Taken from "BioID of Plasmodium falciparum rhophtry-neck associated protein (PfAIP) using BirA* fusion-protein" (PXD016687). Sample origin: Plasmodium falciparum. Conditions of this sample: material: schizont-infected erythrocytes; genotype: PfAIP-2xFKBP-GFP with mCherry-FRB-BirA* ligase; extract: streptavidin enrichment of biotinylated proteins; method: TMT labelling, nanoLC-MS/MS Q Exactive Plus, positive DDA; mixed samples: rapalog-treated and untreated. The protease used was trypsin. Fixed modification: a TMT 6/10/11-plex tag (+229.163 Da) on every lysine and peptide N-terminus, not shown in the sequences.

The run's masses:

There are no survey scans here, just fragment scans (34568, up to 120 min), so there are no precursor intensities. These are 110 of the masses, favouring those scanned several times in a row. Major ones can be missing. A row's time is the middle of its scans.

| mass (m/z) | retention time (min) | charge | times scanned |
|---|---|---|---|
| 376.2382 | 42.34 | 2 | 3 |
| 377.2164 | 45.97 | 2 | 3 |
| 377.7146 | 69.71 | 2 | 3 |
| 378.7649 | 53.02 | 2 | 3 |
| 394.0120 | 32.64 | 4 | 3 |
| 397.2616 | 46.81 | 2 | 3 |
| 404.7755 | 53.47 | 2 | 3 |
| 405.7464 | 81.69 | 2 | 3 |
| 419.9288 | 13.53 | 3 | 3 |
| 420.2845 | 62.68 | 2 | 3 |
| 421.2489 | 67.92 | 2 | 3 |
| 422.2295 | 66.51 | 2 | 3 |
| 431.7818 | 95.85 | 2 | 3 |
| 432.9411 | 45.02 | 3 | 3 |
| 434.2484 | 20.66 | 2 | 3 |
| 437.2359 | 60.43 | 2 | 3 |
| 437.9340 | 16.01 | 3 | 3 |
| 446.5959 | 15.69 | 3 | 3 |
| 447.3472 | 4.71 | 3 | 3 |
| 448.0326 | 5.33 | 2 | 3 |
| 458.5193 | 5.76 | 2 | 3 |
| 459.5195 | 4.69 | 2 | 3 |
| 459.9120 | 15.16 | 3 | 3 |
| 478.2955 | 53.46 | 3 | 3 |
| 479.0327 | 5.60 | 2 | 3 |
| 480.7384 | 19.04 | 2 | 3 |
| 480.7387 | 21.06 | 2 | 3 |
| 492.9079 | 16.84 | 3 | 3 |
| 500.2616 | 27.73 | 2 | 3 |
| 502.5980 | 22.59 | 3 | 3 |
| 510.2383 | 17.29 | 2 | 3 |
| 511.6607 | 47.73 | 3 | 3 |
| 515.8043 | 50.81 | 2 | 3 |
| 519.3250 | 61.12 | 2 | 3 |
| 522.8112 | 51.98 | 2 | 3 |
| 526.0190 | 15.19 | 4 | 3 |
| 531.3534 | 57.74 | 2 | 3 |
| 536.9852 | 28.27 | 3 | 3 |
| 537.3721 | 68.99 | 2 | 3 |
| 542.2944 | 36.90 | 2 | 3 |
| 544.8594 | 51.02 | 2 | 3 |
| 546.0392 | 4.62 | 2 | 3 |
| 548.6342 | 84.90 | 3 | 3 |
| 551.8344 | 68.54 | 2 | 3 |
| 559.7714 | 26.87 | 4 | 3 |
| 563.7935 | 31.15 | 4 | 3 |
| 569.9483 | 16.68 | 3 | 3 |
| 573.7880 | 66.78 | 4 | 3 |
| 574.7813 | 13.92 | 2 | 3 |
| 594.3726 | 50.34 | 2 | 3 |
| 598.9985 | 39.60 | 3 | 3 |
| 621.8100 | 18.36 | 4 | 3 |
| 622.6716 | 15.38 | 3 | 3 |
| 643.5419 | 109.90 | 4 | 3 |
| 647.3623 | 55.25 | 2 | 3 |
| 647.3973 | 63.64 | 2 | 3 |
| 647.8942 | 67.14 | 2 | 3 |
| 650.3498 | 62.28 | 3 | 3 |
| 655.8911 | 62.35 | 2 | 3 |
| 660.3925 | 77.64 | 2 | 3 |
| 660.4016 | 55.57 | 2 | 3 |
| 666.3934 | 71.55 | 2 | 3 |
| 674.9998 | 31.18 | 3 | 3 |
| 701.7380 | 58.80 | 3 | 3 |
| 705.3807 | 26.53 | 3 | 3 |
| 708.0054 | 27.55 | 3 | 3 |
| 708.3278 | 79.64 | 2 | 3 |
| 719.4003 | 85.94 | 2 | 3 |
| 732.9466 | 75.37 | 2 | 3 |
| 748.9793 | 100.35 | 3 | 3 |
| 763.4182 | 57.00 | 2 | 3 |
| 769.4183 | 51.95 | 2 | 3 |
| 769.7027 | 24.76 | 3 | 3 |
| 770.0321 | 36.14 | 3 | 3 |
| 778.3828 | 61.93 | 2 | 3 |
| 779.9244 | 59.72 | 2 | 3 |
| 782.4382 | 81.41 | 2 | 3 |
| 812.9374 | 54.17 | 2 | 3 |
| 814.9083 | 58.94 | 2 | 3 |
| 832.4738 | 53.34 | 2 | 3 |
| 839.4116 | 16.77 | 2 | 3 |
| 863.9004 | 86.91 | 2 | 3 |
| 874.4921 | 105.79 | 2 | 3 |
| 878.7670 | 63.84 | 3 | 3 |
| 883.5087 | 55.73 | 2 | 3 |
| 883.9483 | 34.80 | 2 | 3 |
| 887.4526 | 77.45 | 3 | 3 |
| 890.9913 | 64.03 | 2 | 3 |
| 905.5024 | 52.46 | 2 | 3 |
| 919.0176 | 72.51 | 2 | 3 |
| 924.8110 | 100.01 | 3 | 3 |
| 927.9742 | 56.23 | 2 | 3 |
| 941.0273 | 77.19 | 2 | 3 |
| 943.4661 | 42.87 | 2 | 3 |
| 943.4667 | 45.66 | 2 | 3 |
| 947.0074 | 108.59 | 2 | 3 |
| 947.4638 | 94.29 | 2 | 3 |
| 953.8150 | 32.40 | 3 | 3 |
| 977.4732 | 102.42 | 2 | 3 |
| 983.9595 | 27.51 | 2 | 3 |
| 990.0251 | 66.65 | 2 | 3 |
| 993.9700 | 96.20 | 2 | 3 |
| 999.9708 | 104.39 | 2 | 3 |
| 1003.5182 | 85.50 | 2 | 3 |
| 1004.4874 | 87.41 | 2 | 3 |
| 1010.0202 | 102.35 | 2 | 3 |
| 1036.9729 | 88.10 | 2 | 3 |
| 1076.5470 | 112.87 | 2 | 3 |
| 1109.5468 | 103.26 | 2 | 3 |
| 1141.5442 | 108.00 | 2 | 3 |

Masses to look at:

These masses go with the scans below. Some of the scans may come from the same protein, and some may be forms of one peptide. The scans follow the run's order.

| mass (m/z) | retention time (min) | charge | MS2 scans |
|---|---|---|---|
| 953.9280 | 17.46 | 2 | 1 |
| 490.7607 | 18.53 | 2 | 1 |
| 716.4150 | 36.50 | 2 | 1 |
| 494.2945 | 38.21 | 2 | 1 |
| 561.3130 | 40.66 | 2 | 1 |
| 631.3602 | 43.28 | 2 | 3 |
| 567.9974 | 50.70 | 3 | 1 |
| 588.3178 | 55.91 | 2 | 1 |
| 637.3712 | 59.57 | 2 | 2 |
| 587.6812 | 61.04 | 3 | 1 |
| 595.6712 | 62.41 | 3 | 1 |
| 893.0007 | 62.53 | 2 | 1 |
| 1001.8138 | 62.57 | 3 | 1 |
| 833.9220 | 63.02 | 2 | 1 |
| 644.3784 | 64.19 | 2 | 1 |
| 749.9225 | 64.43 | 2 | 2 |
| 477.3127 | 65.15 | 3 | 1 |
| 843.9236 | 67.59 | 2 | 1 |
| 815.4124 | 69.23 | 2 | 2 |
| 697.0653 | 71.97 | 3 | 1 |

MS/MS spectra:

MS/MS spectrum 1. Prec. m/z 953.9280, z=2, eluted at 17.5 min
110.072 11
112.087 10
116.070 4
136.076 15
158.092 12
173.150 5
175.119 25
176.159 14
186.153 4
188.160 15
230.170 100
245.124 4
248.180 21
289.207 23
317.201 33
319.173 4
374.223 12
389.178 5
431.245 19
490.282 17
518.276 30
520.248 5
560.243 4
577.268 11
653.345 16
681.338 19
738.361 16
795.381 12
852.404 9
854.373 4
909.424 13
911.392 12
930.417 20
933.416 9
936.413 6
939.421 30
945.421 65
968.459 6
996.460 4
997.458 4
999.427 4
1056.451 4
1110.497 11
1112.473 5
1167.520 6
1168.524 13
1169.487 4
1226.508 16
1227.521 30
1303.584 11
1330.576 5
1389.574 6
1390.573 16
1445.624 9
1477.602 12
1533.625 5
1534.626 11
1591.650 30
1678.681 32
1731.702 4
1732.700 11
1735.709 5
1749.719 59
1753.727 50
Peak labels: 175.119 (y1), 319.173 (y3), 520.248 (y6), 577.268 (y7), 854.373 (y10), 911.392 (y11), 1112.473 (y14), 1169.487 (y15), 1226.508 (y16), 1389.574 (y17), 1533.625 (y19), 317.201 (b1), 374.223 (b2), 431.245 (b3), 518.276 (b4), 681.338 (b5), 738.361 (b6), 795.381 (b7), 852.404 (b8), 909.424 (b9), 996.460 (b10), 1110.497 (b12), 1167.520 (b13), 1330.576 (b14), 158.092 (y1-17), 245.124 (y2-17), 389.178 (y4-17), 560.243 (y7-17), 289.207 (a1), 490.282 (a4), 653.345 (a5), 968.459 (a10), 945.421 (p-17(2+)), 112.087 (imm R-17), 136.076 (imm Y), 230.170 (tag ion), 997.458 (b10 iso1)
Candidates, best first:
1. SGGSYGGGGSGGGYGGGSGSR (99%)

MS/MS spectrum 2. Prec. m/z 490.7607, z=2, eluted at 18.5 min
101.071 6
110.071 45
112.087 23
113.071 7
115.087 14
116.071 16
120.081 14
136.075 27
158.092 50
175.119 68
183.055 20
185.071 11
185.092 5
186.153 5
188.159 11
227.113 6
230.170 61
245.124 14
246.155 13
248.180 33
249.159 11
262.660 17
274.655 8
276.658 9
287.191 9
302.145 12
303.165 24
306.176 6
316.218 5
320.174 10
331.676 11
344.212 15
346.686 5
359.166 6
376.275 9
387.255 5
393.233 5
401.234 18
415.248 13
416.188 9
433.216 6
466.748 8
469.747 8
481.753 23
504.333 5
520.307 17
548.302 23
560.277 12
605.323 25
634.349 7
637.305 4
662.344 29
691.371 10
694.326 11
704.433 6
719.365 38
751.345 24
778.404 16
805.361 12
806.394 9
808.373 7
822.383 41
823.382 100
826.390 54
Peak labels: 175.119 (y1), 433.216 (y5), 637.305 (y7), 694.326 (y8), 287.191 (b1), 344.212 (b2), 401.234 (b3), 548.302 (b4), 605.323 (b5), 662.344 (b6), 719.365 (b7), 806.394 (b8), 158.092 (y1-17), 245.124 (y2-17), 302.145 (y3-17), 359.166 (y4-17), 416.188 (y5-17), 316.218 (a2), 520.307 (a4), 634.349 (a6), 691.371 (a7), 778.404 (a8), 481.753 (p-18(2+)), 112.087 (imm R-17), 120.081 (imm F), 230.170 (tag ion)
Candidates, best first:
1. GGGFGGGSR (99%)

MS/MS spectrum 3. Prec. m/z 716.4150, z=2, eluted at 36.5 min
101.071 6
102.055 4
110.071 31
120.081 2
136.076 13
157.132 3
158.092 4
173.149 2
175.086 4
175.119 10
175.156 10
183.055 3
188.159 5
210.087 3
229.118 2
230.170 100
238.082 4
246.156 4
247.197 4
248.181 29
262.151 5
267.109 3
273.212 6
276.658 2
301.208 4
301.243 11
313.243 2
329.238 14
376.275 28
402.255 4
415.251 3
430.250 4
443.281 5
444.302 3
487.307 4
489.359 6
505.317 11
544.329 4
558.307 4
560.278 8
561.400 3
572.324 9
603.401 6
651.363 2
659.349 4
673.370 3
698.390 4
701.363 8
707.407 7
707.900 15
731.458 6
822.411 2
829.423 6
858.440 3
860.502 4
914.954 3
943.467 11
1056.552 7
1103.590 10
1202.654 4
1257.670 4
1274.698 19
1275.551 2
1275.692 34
Peak labels: 376.275 (y1), 489.359 (y2), 603.401 (y3), 731.458 (y4), 860.502 (y5), 1103.590 (y7), 329.238 (b1), 443.281 (b2), 572.324 (b3), 701.363 (b4), 829.423 (b5), 943.467 (b6), 1056.552 (b7), 301.243 (a1), 544.329 (a3), 673.370 (a4), 707.407 (p-18(2+)), 707.900 (p-17(2+)), 101.071 (imm Q), 102.055 (imm E), 230.170 (tag ion)
Candidates, best first:
1. VNEEQNIK (99%)

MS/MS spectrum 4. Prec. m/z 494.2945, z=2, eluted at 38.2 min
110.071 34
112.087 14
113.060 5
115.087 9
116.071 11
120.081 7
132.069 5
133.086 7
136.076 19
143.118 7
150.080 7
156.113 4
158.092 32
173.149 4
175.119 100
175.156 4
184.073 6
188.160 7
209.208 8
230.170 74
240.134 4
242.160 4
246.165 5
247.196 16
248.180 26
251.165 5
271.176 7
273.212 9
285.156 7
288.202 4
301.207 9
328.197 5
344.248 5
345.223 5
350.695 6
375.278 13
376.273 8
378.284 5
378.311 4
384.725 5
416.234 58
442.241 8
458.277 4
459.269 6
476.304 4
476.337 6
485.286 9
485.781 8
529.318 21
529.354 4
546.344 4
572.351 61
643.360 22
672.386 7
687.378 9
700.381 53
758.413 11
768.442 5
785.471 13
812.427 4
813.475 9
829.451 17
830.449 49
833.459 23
Peak labels: 175.119 (y1), 288.202 (y2), 345.223 (y3), 459.269 (y4), 572.351 (y5), 687.378 (y6), 301.207 (b1), 416.234 (b2), 529.318 (b3), 643.360 (b4), 700.381 (b5), 158.092 (y1-17), 271.176 (y2-17), 328.197 (y3-17), 442.241 (y4-17), 273.212 (a1), 672.386 (a5), 485.286 (p-18(2+)), 485.781 (p-17(2+)), 285.156 (int(ING)), 112.087 (imm R-17), 230.170 (tag ion)
Candidates, best first:
1. ADINGLR (95%)

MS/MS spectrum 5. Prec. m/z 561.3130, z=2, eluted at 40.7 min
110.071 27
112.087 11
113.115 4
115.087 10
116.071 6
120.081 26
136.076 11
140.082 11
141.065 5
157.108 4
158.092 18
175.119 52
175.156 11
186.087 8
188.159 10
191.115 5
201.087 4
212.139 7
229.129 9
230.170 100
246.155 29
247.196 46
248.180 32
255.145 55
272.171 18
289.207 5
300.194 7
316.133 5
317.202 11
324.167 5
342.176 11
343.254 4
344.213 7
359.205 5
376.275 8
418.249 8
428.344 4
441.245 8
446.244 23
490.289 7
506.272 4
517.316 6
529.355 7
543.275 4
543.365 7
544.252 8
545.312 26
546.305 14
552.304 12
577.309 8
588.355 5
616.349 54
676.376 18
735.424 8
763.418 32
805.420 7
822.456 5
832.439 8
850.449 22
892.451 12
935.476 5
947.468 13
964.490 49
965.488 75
Peak labels: 175.119 (y1), 272.171 (y2), 359.205 (y3), 506.272 (y4), 577.309 (y5), 676.376 (y6), 805.420 (y7), 317.202 (b1), 446.244 (b2), 545.312 (b3), 616.349 (b4), 763.418 (b5), 850.449 (b6), 157.108 (y1-18), 158.092 (y1-17), 255.145 (y2-17), 342.176 (y3-17), 832.439 (b6-18), 289.207 (a1), 418.249 (a2), 517.316 (a3), 588.355 (a4), 735.424 (a5), 822.456 (a6), 552.304 (p-18(2+)), 112.087 (imm R-17), 120.081 (imm F), 230.170 (tag ion)
Candidates, best first:
1. SEVAFSPR (99%)

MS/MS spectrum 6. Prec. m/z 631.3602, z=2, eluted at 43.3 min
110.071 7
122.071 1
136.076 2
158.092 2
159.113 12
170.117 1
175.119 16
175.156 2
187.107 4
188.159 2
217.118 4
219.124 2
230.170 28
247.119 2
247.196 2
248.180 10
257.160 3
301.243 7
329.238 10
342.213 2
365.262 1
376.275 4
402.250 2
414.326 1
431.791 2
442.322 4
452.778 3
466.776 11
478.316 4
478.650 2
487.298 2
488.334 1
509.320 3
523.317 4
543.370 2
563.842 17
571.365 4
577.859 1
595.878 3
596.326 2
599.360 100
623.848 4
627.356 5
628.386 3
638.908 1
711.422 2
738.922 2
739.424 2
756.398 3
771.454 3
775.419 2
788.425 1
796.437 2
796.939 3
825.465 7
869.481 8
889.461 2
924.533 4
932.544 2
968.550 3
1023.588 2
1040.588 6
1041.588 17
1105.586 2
Peak labels: 175.119 (y1), 487.298 (y4), 329.238 (b1), 442.322 (b2), 571.365 (b3), 628.386 (b4), 775.419 (b5), 889.461 (b6), 158.092 (y1-17), 257.160 (y2-17), 627.356 (y6-64), 756.398 (y7-64), 869.481 (y8-64), 711.422 (b5-64), 825.465 (b6-64), 924.533 (b7-64), 301.243 (a1), 414.326 (a2), 543.370 (a3), 599.360 (p-64(2+)), 230.170 (tag ion)
Candidates, best first:
1. VIEGM[Oxidation]NVVR (99%)

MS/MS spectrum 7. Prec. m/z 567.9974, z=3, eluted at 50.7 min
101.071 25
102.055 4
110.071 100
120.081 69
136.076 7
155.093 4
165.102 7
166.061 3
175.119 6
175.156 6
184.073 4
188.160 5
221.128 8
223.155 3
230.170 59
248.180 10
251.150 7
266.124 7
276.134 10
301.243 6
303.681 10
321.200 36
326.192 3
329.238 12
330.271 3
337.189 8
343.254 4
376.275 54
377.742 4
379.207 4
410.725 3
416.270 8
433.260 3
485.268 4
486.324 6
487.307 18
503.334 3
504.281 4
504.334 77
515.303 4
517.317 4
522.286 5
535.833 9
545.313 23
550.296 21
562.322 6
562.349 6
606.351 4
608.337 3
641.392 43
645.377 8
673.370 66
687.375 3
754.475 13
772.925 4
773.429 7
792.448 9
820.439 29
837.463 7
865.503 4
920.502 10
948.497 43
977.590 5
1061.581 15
Peak labels: 376.275 (y1), 504.334 (y2), 641.392 (y3), 321.200 (y3(2+)), 754.475 (y4), 377.742 (y4(2+)), 515.303 (y6(2+)), 687.375 (y9(2+)), 329.238 (b1), 416.270 (b2), 545.313 (b3), 673.370 (b4), 820.439 (b5), 948.497 (b6), 1061.581 (b7), 486.324 (y2-18), 487.307 (y2-17), 865.503 (y5-17), 433.260 (y5-17(2+)), 301.243 (a1), 517.317 (a3), 645.377 (a4), 792.448 (a5), 920.502 (a6), 562.322 (p-17(3+)), 223.155 (int(LH-28)), 251.150 (int(LH)), 266.124 (int(HQ)), 276.134 (int(QF)), 379.207 (int(QLH)), 101.071 (imm Q), 102.055 (imm E), 110.071 (imm H), 120.081 (imm F), 230.170 (tag ion)
Candidates, best first:
1. VSEQFQLHQK (99%)

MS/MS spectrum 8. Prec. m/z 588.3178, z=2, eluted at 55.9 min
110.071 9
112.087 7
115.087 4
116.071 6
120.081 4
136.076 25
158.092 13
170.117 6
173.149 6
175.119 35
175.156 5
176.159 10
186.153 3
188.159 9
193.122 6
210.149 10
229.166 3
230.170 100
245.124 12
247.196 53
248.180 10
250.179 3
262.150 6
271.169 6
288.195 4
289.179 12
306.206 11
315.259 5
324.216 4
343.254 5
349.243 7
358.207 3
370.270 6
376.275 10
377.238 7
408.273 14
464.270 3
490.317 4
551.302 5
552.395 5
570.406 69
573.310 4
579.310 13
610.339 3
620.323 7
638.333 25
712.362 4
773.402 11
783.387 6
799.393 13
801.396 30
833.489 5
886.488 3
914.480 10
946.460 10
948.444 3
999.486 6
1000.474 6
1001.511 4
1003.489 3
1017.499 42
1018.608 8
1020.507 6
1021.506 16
Peak labels: 175.119 (y1), 262.150 (y2), 712.362 (y6), 799.393 (y7), 377.238 (b1), 464.270 (b2), 551.302 (b3), 638.333 (b4), 801.396 (b5), 914.480 (b6), 1001.511 (b7), 158.092 (y1-17), 245.124 (y2-17), 358.207 (y3-17), 620.323 (b4-18), 783.387 (b5-18), 349.243 (a1), 610.339 (a4), 773.402 (a5), 886.488 (a6), 579.310 (p-18(2+)), 112.087 (imm R-17), 120.081 (imm F), 136.076 (imm Y), 230.170 (tag ion)
Candidates, best first:
1. FSSSYLSR (99%)

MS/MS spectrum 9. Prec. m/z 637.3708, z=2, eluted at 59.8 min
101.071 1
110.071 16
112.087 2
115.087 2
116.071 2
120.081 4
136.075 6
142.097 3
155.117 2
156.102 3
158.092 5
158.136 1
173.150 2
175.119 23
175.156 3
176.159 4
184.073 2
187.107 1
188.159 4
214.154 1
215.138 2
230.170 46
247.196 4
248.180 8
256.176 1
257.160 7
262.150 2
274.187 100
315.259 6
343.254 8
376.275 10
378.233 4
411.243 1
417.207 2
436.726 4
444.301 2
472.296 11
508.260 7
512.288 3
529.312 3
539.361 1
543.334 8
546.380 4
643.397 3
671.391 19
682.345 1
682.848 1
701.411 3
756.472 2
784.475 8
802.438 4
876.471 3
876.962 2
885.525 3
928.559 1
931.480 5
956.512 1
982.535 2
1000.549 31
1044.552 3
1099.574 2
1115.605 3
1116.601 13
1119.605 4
Peak labels: 175.119 (y1), 274.187 (y2), 802.438 (y7), 931.480 (y8), 343.254 (b1), 472.296 (b2), 543.334 (b3), 671.391 (b4), 784.475 (b5), 885.525 (b6), 1000.549 (b7), 158.092 (y1-17), 256.176 (y2-18), 257.160 (y2-17), 982.535 (b7-18), 315.259 (a1), 444.301 (a2), 643.397 (a4), 215.138 (int(IT)), 101.071 (imm Q), 112.087 (imm R-17), 230.170 (tag ion)
Candidates, best first:
1. LEAQITDVR (99%)

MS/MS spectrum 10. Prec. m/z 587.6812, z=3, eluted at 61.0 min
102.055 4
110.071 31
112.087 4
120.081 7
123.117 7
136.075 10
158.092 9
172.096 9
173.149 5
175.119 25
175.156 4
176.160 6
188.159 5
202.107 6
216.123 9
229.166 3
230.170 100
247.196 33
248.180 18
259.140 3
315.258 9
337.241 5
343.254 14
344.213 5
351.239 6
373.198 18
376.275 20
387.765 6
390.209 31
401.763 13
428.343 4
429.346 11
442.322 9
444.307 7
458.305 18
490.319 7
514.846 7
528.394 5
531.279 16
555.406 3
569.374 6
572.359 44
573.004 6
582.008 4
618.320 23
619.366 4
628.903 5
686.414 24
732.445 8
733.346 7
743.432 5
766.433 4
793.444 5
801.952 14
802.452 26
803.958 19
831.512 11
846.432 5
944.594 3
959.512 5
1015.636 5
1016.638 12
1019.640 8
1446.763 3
Peak labels: 175.119 (y1), 390.209 (y3), 618.320 (y5), 733.346 (y6), 846.432 (y7), 959.512 (y8), 344.213 (b1), 351.239 (b2(2+)), 401.763 (b3(2+)), 458.305 (b4(2+)), 514.846 (b5(2+)), 572.359 (b6(2+)), 628.903 (b7(2+)), 686.414 (b8(2+)), 743.432 (b9(2+)), 158.092 (y1-17), 259.140 (y2-17), 582.008 (p-17(3+)), 112.087 (imm R-17), 230.170 (tag ion)
Candidates, best first:
1. NKTLLDIDNTR (99%)

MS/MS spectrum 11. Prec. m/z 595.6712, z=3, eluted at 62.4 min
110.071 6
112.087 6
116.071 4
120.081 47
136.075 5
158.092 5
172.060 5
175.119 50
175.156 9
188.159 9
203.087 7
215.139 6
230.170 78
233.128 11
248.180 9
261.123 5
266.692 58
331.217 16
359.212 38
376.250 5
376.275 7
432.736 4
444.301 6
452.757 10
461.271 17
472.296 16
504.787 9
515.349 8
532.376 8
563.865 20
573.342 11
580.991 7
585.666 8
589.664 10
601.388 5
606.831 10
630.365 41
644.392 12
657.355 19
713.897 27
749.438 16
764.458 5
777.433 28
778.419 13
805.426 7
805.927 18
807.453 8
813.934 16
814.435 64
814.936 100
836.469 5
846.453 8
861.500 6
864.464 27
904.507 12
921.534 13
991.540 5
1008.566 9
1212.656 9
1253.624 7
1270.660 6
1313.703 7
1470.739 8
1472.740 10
Peak labels: 175.119 (y1), 532.376 (y2), 266.692 (y2(2+)), 921.534 (y5), 461.271 (y5(2+)), 1008.566 (y6), 504.787 (y6(2+)), 1212.656 (y8), 606.831 (y8(2+)), 1313.703 (y9), 657.355 (y9(2+)), 713.897 (y10(2+)), 359.212 (b1), 472.296 (b2), 573.342 (b3), 630.365 (b4), 777.433 (b5), 864.464 (b6), 1253.624 (b9), 158.092 (y1-17), 515.349 (y2-17), 644.392 (y3-17), 807.453 (y4-17), 904.507 (y5-17), 452.757 (y5-17(2+)), 991.540 (y6-17), 846.453 (b6-18), 444.301 (a2), 749.438 (a5), 836.469 (a6), 589.664 (p-18(3+)), 215.139 (int(IT)), 233.128 (int(PY-28)), 261.123 (int(PY)), 112.087 (imm R-17), 120.081 (imm F), 136.075 (imm Y), 230.170 (tag ion)
Candidates, best first:
1. EITGFSPYEKR (99%)

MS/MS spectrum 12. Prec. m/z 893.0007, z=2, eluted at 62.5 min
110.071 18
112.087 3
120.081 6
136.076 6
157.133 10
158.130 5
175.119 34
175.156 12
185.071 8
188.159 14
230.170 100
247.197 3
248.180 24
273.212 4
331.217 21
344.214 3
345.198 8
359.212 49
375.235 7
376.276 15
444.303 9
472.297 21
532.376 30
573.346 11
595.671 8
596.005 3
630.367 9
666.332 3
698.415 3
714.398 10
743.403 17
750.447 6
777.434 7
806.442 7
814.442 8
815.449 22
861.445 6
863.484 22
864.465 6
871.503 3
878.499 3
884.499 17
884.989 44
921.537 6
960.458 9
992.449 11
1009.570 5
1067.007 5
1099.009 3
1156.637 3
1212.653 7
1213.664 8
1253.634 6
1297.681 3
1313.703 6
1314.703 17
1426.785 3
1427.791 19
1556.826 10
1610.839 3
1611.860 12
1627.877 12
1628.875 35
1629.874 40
The same neutral mass as scan 11, at another charge and at about the same time. The peaks in common include that scan's b5, b6, b9, y1, y2, y5, y8 and y9.
Peak labels: 175.119 (y1), 532.376 (y2), 921.537 (y5), 1212.653 (y8), 1313.703 (y9), 1426.785 (y10), 359.212 (b1), 472.297 (b2), 573.346 (b3), 630.367 (b4), 777.434 (b5), 864.465 (b6), 1253.634 (b9), 331.217 (a1), 444.303 (a2), 112.087 (imm R-17), 120.081 (imm F), 136.076 (imm Y), 230.170 (tag ion), 1213.664 (y8 iso1)
Candidates, best first:
1. EITGFSPYEKR (99%)

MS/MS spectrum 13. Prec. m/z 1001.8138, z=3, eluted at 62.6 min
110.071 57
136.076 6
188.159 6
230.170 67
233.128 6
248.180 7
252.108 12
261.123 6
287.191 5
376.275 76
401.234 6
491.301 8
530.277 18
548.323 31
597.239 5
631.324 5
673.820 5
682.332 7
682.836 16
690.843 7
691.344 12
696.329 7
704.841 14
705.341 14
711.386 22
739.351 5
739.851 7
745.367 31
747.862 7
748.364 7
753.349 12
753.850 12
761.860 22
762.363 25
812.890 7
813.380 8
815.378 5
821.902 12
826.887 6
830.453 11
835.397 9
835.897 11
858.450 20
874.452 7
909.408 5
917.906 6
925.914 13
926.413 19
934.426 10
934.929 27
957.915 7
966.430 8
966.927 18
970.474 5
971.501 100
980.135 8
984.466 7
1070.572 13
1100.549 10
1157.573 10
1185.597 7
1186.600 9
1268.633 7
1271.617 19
Peak labels: 376.275 (y1), 491.301 (y2), 548.323 (y3), 711.386 (y4), 874.452 (y5), 971.501 (y6), 1070.572 (y7), 1185.597 (y8), 287.191 (b1), 401.234 (b2), 530.277 (b3), 631.324 (b4), 745.367 (b5), 858.450 (b6), 1100.549 (b8), 1157.573 (b9), 1271.617 (b10), 704.841 (b11(2+)), 761.860 (b12(2+)), 835.397 (b13(2+)), 966.430 (b15(2+)), 1268.633 (y9-64), 696.329 (b11-17(2+)), 753.349 (b12-17(2+)), 826.887 (b13-17(2+)), 957.915 (b15-17(2+)), 830.453 (a6), 233.128 (int(PY-28)), 252.108 (int(NH)), 261.123 (int(PY)), 110.071 (imm H), 136.076 (imm Y), 230.170 (tag ion), 705.341 (b11(2+) iso1), 753.850 (b12-17(2+) iso1), 762.363 (b12(2+) iso1), 835.897 (b13(2+) iso1), 966.927 (b15(2+) iso1), 1186.600 (y8 iso1)
Candidates, best first:
1. GNETNINQGNHNFM[Oxidation]DVPYYGDK isolated at M+2 (98%)

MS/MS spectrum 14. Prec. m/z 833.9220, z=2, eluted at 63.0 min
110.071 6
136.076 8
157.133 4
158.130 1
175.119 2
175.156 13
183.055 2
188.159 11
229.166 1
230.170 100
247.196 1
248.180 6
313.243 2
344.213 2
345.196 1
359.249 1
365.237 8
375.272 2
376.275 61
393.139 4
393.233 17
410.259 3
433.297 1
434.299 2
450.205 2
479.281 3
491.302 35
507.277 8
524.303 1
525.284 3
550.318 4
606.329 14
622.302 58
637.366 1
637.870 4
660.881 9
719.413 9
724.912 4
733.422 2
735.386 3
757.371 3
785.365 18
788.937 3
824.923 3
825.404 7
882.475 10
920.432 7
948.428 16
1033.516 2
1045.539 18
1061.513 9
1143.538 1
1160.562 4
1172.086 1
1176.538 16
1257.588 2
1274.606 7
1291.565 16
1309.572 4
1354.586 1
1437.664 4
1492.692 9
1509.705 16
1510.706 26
Peak labels: 376.275 (y1), 491.302 (y2), 606.329 (y3), 719.413 (y4), 882.475 (y5), 1045.539 (y6), 1160.562 (y7), 1274.606 (y8), 393.233 (b1), 507.277 (b2), 622.302 (b3), 785.365 (b4), 948.428 (b5), 1061.513 (b6), 1176.538 (b7), 1291.565 (b8), 359.249 (y1-17), 1143.538 (y7-17), 1257.588 (y8-17), 365.237 (a1), 479.281 (a2), 757.371 (a4), 920.432 (a5), 1033.516 (a6), 824.923 (p-18(2+)), 825.404 (p-17(2+)), 393.139 (int(NDY)), 136.076 (imm Y), 230.170 (tag ion)
Candidates, best first:
1. YNDYYIDDK (99%)

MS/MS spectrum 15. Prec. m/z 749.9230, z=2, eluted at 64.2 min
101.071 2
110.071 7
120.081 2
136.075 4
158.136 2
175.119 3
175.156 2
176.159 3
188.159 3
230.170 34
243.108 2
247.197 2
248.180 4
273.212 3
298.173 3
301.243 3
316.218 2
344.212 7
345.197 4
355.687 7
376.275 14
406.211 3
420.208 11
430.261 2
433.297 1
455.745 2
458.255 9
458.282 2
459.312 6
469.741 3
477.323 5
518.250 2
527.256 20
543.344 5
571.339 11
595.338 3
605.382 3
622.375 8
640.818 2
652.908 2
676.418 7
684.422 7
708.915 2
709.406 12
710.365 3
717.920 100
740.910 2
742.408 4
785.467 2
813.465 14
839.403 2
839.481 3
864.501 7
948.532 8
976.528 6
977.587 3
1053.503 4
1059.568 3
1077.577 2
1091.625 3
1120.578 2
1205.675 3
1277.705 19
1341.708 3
Peak labels: 376.275 (y1), 344.212 (b1), 458.255 (b2), 571.339 (b3), 684.422 (b4), 813.465 (b5), 976.528 (b6), 459.312 (y2-64), 622.375 (y3-64), 864.501 (y5-64), 455.745 (y5-18(2+)), 977.587 (y6-64), 1091.625 (y7-64), 1059.568 (b7-64), 316.218 (a1), 430.261 (a2), 543.344 (a3), 785.467 (a5), 948.532 (a6), 717.920 (p-64(2+)), 740.910 (p-18(2+)), 136.075 (imm Y), 230.170 (tag ion)
Candidates, best first:
1. NNIIEYM[Oxidation]K (50%)
2. NNLLEYM[Oxidation]K (50%)

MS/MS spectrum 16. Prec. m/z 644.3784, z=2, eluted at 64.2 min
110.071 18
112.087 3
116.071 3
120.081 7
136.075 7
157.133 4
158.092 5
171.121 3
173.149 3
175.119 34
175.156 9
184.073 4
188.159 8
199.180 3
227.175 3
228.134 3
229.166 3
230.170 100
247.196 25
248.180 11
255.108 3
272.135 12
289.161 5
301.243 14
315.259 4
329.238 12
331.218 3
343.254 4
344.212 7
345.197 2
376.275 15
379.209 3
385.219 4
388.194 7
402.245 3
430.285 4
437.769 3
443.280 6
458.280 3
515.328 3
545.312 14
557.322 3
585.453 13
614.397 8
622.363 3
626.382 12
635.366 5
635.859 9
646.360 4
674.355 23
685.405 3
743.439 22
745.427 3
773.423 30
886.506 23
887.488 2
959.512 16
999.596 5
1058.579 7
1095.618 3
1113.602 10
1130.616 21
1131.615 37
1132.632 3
Peak labels: 175.119 (y1), 289.161 (y2), 402.245 (y3), 515.328 (y4), 614.397 (y5), 743.439 (y6), 959.512 (y8), 329.238 (b1), 430.285 (b2), 545.312 (b3), 674.355 (b4), 773.423 (b5), 886.506 (b6), 999.596 (b7), 158.092 (y1-17), 272.135 (y2-17), 385.219 (y3-17), 1095.618 (b8-18), 301.243 (a1), 646.360 (a4), 745.427 (a5), 635.366 (p-18(2+)), 635.859 (p-17(2+)), 112.087 (imm R-17), 230.170 (tag ion)
Candidates, best first:
1. VTDEVLLNR (99%)

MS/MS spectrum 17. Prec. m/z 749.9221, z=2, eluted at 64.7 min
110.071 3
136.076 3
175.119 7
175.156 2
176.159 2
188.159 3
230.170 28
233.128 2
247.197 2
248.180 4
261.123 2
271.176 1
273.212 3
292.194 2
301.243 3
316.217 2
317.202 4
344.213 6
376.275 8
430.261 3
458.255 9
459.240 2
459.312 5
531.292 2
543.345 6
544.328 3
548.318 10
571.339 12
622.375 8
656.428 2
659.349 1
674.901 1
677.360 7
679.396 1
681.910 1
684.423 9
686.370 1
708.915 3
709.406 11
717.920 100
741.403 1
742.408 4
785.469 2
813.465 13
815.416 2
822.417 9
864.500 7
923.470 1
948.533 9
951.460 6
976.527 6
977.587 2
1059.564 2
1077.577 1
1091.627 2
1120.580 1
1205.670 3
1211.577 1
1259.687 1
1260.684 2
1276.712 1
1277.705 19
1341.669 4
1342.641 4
Peak labels: 376.275 (y1), 686.370 (y3), 815.416 (y4), 344.213 (b1), 458.255 (b2), 571.339 (b3), 684.423 (b4), 813.465 (b5), 976.527 (b6), 459.312 (y2-64), 622.375 (y3-64), 864.500 (y5-64), 977.587 (y6-64), 1091.627 (y7-64), 1059.564 (b7-64), 316.217 (a1), 430.261 (a2), 543.345 (a3), 656.428 (a4), 785.469 (a5), 948.533 (a6), 717.920 (p-64(2+)), 741.403 (p-17(2+)), 136.076 (imm Y), 230.170 (tag ion)
Candidates, best first:
1. NNIIEYM[Oxidation]K (50%)
2. NNLLEYM[Oxidation]K (50%)

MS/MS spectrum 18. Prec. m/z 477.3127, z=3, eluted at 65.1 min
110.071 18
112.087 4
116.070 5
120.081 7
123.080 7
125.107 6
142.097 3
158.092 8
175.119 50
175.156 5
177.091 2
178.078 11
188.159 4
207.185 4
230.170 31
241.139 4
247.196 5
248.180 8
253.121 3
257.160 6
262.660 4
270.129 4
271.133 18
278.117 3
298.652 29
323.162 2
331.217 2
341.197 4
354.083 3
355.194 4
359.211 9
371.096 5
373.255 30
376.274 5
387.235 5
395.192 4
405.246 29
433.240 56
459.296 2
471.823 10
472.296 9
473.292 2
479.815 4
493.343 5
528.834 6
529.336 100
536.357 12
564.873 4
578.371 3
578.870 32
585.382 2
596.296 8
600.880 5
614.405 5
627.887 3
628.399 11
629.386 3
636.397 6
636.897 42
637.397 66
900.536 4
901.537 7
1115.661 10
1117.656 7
Peak labels: 175.119 (y1), 373.255 (y3), 479.815 (y6(2+)), 536.357 (y7(2+)), 359.211 (b1), 472.296 (b2), 585.382 (b3), 471.823 (b4(2+)), 529.336 (b5(2+)), 578.870 (b6(2+)), 628.399 (b7(2+)), 158.092 (y1-17), 257.160 (y2-17), 331.217 (a1), 112.087 (imm R-17), 230.170 (tag ion)
Candidates, best first:
1. ELIKDVVR (99%)

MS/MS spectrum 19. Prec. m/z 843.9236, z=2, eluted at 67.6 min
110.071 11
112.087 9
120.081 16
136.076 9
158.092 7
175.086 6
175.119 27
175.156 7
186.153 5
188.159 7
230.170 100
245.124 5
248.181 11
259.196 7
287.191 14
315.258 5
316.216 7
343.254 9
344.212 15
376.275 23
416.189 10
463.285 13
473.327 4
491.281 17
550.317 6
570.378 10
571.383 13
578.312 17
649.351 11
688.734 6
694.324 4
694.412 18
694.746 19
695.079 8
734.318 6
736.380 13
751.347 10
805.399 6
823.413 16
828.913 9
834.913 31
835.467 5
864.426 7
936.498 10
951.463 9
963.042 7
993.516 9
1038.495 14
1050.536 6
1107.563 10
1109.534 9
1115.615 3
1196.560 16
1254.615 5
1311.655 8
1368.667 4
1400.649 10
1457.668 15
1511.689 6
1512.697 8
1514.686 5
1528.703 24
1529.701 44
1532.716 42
Relative to scan 2, the neutral mass is about 706.33 Da heavier. The peaks in common include scan 2's b1, b2, y1 and y8. Shifted by that mass: that scan's b3 to 1107.563 (b11 here), b4 to 1254.615 (b12 here), b5 to 1311.655 (b13 here), b6 to 1368.667 (b14 here).
Peak labels: 175.119 (y1), 694.324 (y8), 751.347 (y9), 864.426 (y10), 951.463 (y11), 1038.495 (y12), 1109.534 (y13), 1196.560 (y14), 1400.649 (y16), 287.191 (b1), 344.212 (b2), 491.281 (b3), 578.312 (b4), 649.351 (b5), 736.380 (b6), 823.413 (b7), 936.498 (b8), 993.516 (b9), 1050.536 (b10), 1107.563 (b11), 1254.615 (b12), 1311.655 (b13), 1368.667 (b14), 158.092 (y1-17), 245.124 (y2-17), 416.189 (y5-17), 734.318 (y9-17), 805.399 (b7-18), 259.196 (a1), 316.216 (a2), 463.285 (a3), 550.317 (a4), 834.913 (p-18(2+)), 112.087 (imm R-17), 120.081 (imm F), 230.170 (tag ion)
Candidates, best first:
1. GGFSASSLGGGFGGGSR (99%)

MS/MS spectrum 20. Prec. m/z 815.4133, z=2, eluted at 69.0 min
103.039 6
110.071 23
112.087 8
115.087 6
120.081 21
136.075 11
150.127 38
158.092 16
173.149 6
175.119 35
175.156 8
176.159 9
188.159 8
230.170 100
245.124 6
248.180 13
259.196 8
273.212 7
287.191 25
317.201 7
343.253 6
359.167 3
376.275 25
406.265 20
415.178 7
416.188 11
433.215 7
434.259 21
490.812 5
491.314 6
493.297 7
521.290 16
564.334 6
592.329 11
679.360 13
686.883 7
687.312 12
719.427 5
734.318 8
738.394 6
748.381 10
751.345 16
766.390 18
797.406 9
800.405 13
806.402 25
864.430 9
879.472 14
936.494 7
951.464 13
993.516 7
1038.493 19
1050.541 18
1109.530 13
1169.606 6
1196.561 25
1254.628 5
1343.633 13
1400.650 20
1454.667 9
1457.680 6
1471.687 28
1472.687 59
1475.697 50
Against scan 19, this peptide measures about 57.02 Da lighter. The peaks in common include scan 19's b1, y1, y9, y10, y11, y12, y13 and y14. Moved by the same mass: that scan's b3 to 434.259 (b2 here), b4 to 521.290 (b3 here), b5 to 592.329 (b4 here), b6 to 679.360 (b5 here), b7 to 766.390 (b6 here).
Peak labels: 175.119 (y1), 433.215 (y5), 751.345 (y9), 864.430 (y10), 951.464 (y11), 1038.493 (y12), 1109.530 (y13), 1196.561 (y14), 1343.633 (y15), 287.191 (b1), 434.259 (b2), 521.290 (b3), 592.329 (b4), 679.360 (b5), 766.390 (b6), 879.472 (b7), 936.494 (b8), 993.516 (b9), 1050.541 (b10), 1254.628 (b12), 158.092 (y1-17), 245.124 (y2-17), 359.167 (y4-17), 416.188 (y5-17), 734.318 (y9-17), 748.381 (b6-18), 259.196 (a1), 406.265 (a2), 493.297 (a3), 564.334 (a4), 738.394 (a6), 806.402 (p-18(2+)), 112.087 (imm R-17), 120.081 (imm F), 230.170 (tag ion)
Candidates, best first:
1. GFSASSLGGGFGGGSR (99%)

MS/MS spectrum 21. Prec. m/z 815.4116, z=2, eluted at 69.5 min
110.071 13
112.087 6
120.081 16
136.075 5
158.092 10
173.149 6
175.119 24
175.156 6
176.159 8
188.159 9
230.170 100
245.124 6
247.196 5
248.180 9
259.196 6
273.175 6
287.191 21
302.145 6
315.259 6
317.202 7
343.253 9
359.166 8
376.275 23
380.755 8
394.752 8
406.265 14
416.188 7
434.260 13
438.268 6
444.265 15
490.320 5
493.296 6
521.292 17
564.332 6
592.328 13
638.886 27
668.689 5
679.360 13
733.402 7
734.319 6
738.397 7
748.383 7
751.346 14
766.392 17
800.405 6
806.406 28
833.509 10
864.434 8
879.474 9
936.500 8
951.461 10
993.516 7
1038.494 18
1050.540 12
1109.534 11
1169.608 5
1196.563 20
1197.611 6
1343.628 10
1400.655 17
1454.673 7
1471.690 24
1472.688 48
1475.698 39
Same precursor as scan 20. Recurring here: that scan's y1, y9, y10, y11, y12, y13, y14 and y15.
Peak labels: 175.119 (y1), 751.346 (y9), 864.434 (y10), 951.461 (y11), 1038.494 (y12), 1109.534 (y13), 1196.563 (y14), 1343.628 (y15), 287.191 (b1), 434.260 (b2), 521.292 (b3), 592.328 (b4), 679.360 (b5), 766.392 (b6), 879.474 (b7), 936.500 (b8), 993.516 (b9), 1050.540 (b10), 1197.611 (b11), 158.092 (y1-17), 245.124 (y2-17), 302.145 (y3-17), 359.166 (y4-17), 416.188 (y5-17), 734.319 (y9-17), 748.383 (b6-18), 259.196 (a1), 406.265 (a2), 493.296 (a3), 564.332 (a4), 738.397 (a6), 1169.608 (a11), 806.406 (p-18(2+)), 112.087 (imm R-17), 120.081 (imm F), 230.170 (tag ion)
Candidates, best first:
1. GFSASSLGGGFGGGSR (99%)

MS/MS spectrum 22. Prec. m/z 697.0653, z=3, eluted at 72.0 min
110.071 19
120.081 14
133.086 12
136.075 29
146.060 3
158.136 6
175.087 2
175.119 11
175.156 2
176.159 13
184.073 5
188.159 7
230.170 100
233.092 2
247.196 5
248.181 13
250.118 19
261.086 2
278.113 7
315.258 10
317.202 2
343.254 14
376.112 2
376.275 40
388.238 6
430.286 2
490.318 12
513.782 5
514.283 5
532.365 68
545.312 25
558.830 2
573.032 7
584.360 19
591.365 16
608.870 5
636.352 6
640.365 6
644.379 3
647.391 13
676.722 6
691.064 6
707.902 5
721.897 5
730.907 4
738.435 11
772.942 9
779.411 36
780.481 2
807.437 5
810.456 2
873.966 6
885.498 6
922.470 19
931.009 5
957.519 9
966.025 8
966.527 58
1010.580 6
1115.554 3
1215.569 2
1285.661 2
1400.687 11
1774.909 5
Peak labels: 376.275 (y1), 532.365 (y3), 647.391 (y4), 810.456 (y5), 584.360 (y6(2+)), 772.942 (y9(2+)), 873.966 (y11(2+)), 343.254 (b1), 430.286 (b2), 545.312 (b3), 644.379 (b4), 807.437 (b5), 922.470 (b6), 640.365 (b7(2+)), 721.897 (b8(2+)), 779.411 (b9(2+)), 315.258 (a1), 691.064 (p-18(3+)), 636.352 (int(YDK)), 136.075 (imm Y), 230.170 (tag ion)
Candidates, best first:
1. LSDVYDKYN[Deamidated]GVK (99%)

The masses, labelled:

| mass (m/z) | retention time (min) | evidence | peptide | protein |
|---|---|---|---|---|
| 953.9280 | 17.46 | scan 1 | SGGSYGGGGSGGGYGGGSGSR | KRT9 of Homo sapiens (or a close relative), a contaminant |
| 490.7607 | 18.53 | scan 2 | GGGFGGGSR | KRT9 of Homo sapiens (or a close relative), a contaminant |
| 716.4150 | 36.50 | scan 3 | VNEEQNIK | HECT-type E3 ubiquitin transferase (Q8IB94) |
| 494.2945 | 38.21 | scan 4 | ADINGLR | KRT9 of Homo sapiens (or a close relative), a contaminant |
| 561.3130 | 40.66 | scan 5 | SEVAFSPR | HECT-type E3 ubiquitin transferase (Q8IB94) |
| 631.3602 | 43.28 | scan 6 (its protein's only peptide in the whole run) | VIEGM[Oxidation]NVVR | Peptidyl-prolyl cis-trans isomerase (Q25756) (rests on one peptide) |
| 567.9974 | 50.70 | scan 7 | VSEQFQLHQK | HECT-type E3 ubiquitin transferase (Q8IB94) |
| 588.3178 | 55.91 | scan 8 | FSSSYLSR | KRT9 of Homo sapiens (or a close relative), a contaminant |
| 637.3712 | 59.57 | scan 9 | LEAQITDVR | KRT9 of Homo sapiens (or a close relative), a contaminant |
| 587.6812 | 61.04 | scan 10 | NKTLLDIDNTR | KRT9 of Homo sapiens (or a close relative), a contaminant |
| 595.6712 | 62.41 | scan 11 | EITGFSPYEKR | 60S ribosomal protein L36 (Q8I713) |
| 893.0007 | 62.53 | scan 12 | EITGFSPYEKR | 60S ribosomal protein L36 (Q8I713) |
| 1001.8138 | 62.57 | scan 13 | GNETNINQGNHNFM[Oxidation]DVPYYGDK isolated at M+2 | HECT-type E3 ubiquitin transferase (Q8IB94) |
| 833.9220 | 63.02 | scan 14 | YNDYYIDDK | HECT-type E3 ubiquitin transferase (Q8IB94) |
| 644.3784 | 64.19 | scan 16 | VTDEVLLNR | HECT-type E3 ubiquitin transferase (Q8IB94) |
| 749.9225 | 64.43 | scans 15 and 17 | NNIIEYM[Oxidation]K (I or L uncertain) | Uncharacterized protein (O97287) |
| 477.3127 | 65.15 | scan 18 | ELIKDVVR | 60S ribosomal protein L36 (Q8I713) |
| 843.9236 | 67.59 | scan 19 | GGFSASSLGGGFGGGSR | KRT9 of Homo sapiens (or a close relative), a contaminant |
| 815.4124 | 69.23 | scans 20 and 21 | GFSASSLGGGFGGGSR | KRT9 of Homo sapiens (or a close relative), a contaminant |
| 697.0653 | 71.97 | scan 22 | LSDVYDKYN[Deamidated]GVK | Golgi protein 1 (A0A5K1K8Q9) |

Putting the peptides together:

- Scans 1, 2, 4, 8, 9, 10, 19, 20 and 21: 8 peptides of Keratin, type I cytoskeletal 9 (KRT9, P35527, Homo sapiens), a common contaminant. These scans cover residues 6-13, 79-95, 223-233, 255-261, 419-427 and 493-513 of its 623 residues.
- Scans 3, 5, 7, 13, 14 and 16: 6 peptides of HECT-type E3 ubiquitin transferase (PF3D7_0826100, Q8IB94). These scans cover residues 1143-1151, 1910-1918, 4208-4215, 4628-4635, 4654-4663 and 7169-7190 of its 8591 residues.
- Scans 11, 12 and 18: 2 peptides of 60S ribosomal protein L36 (PF3D7_1109900, Q8I713). These scans cover residues 42-60 of its 112 residues.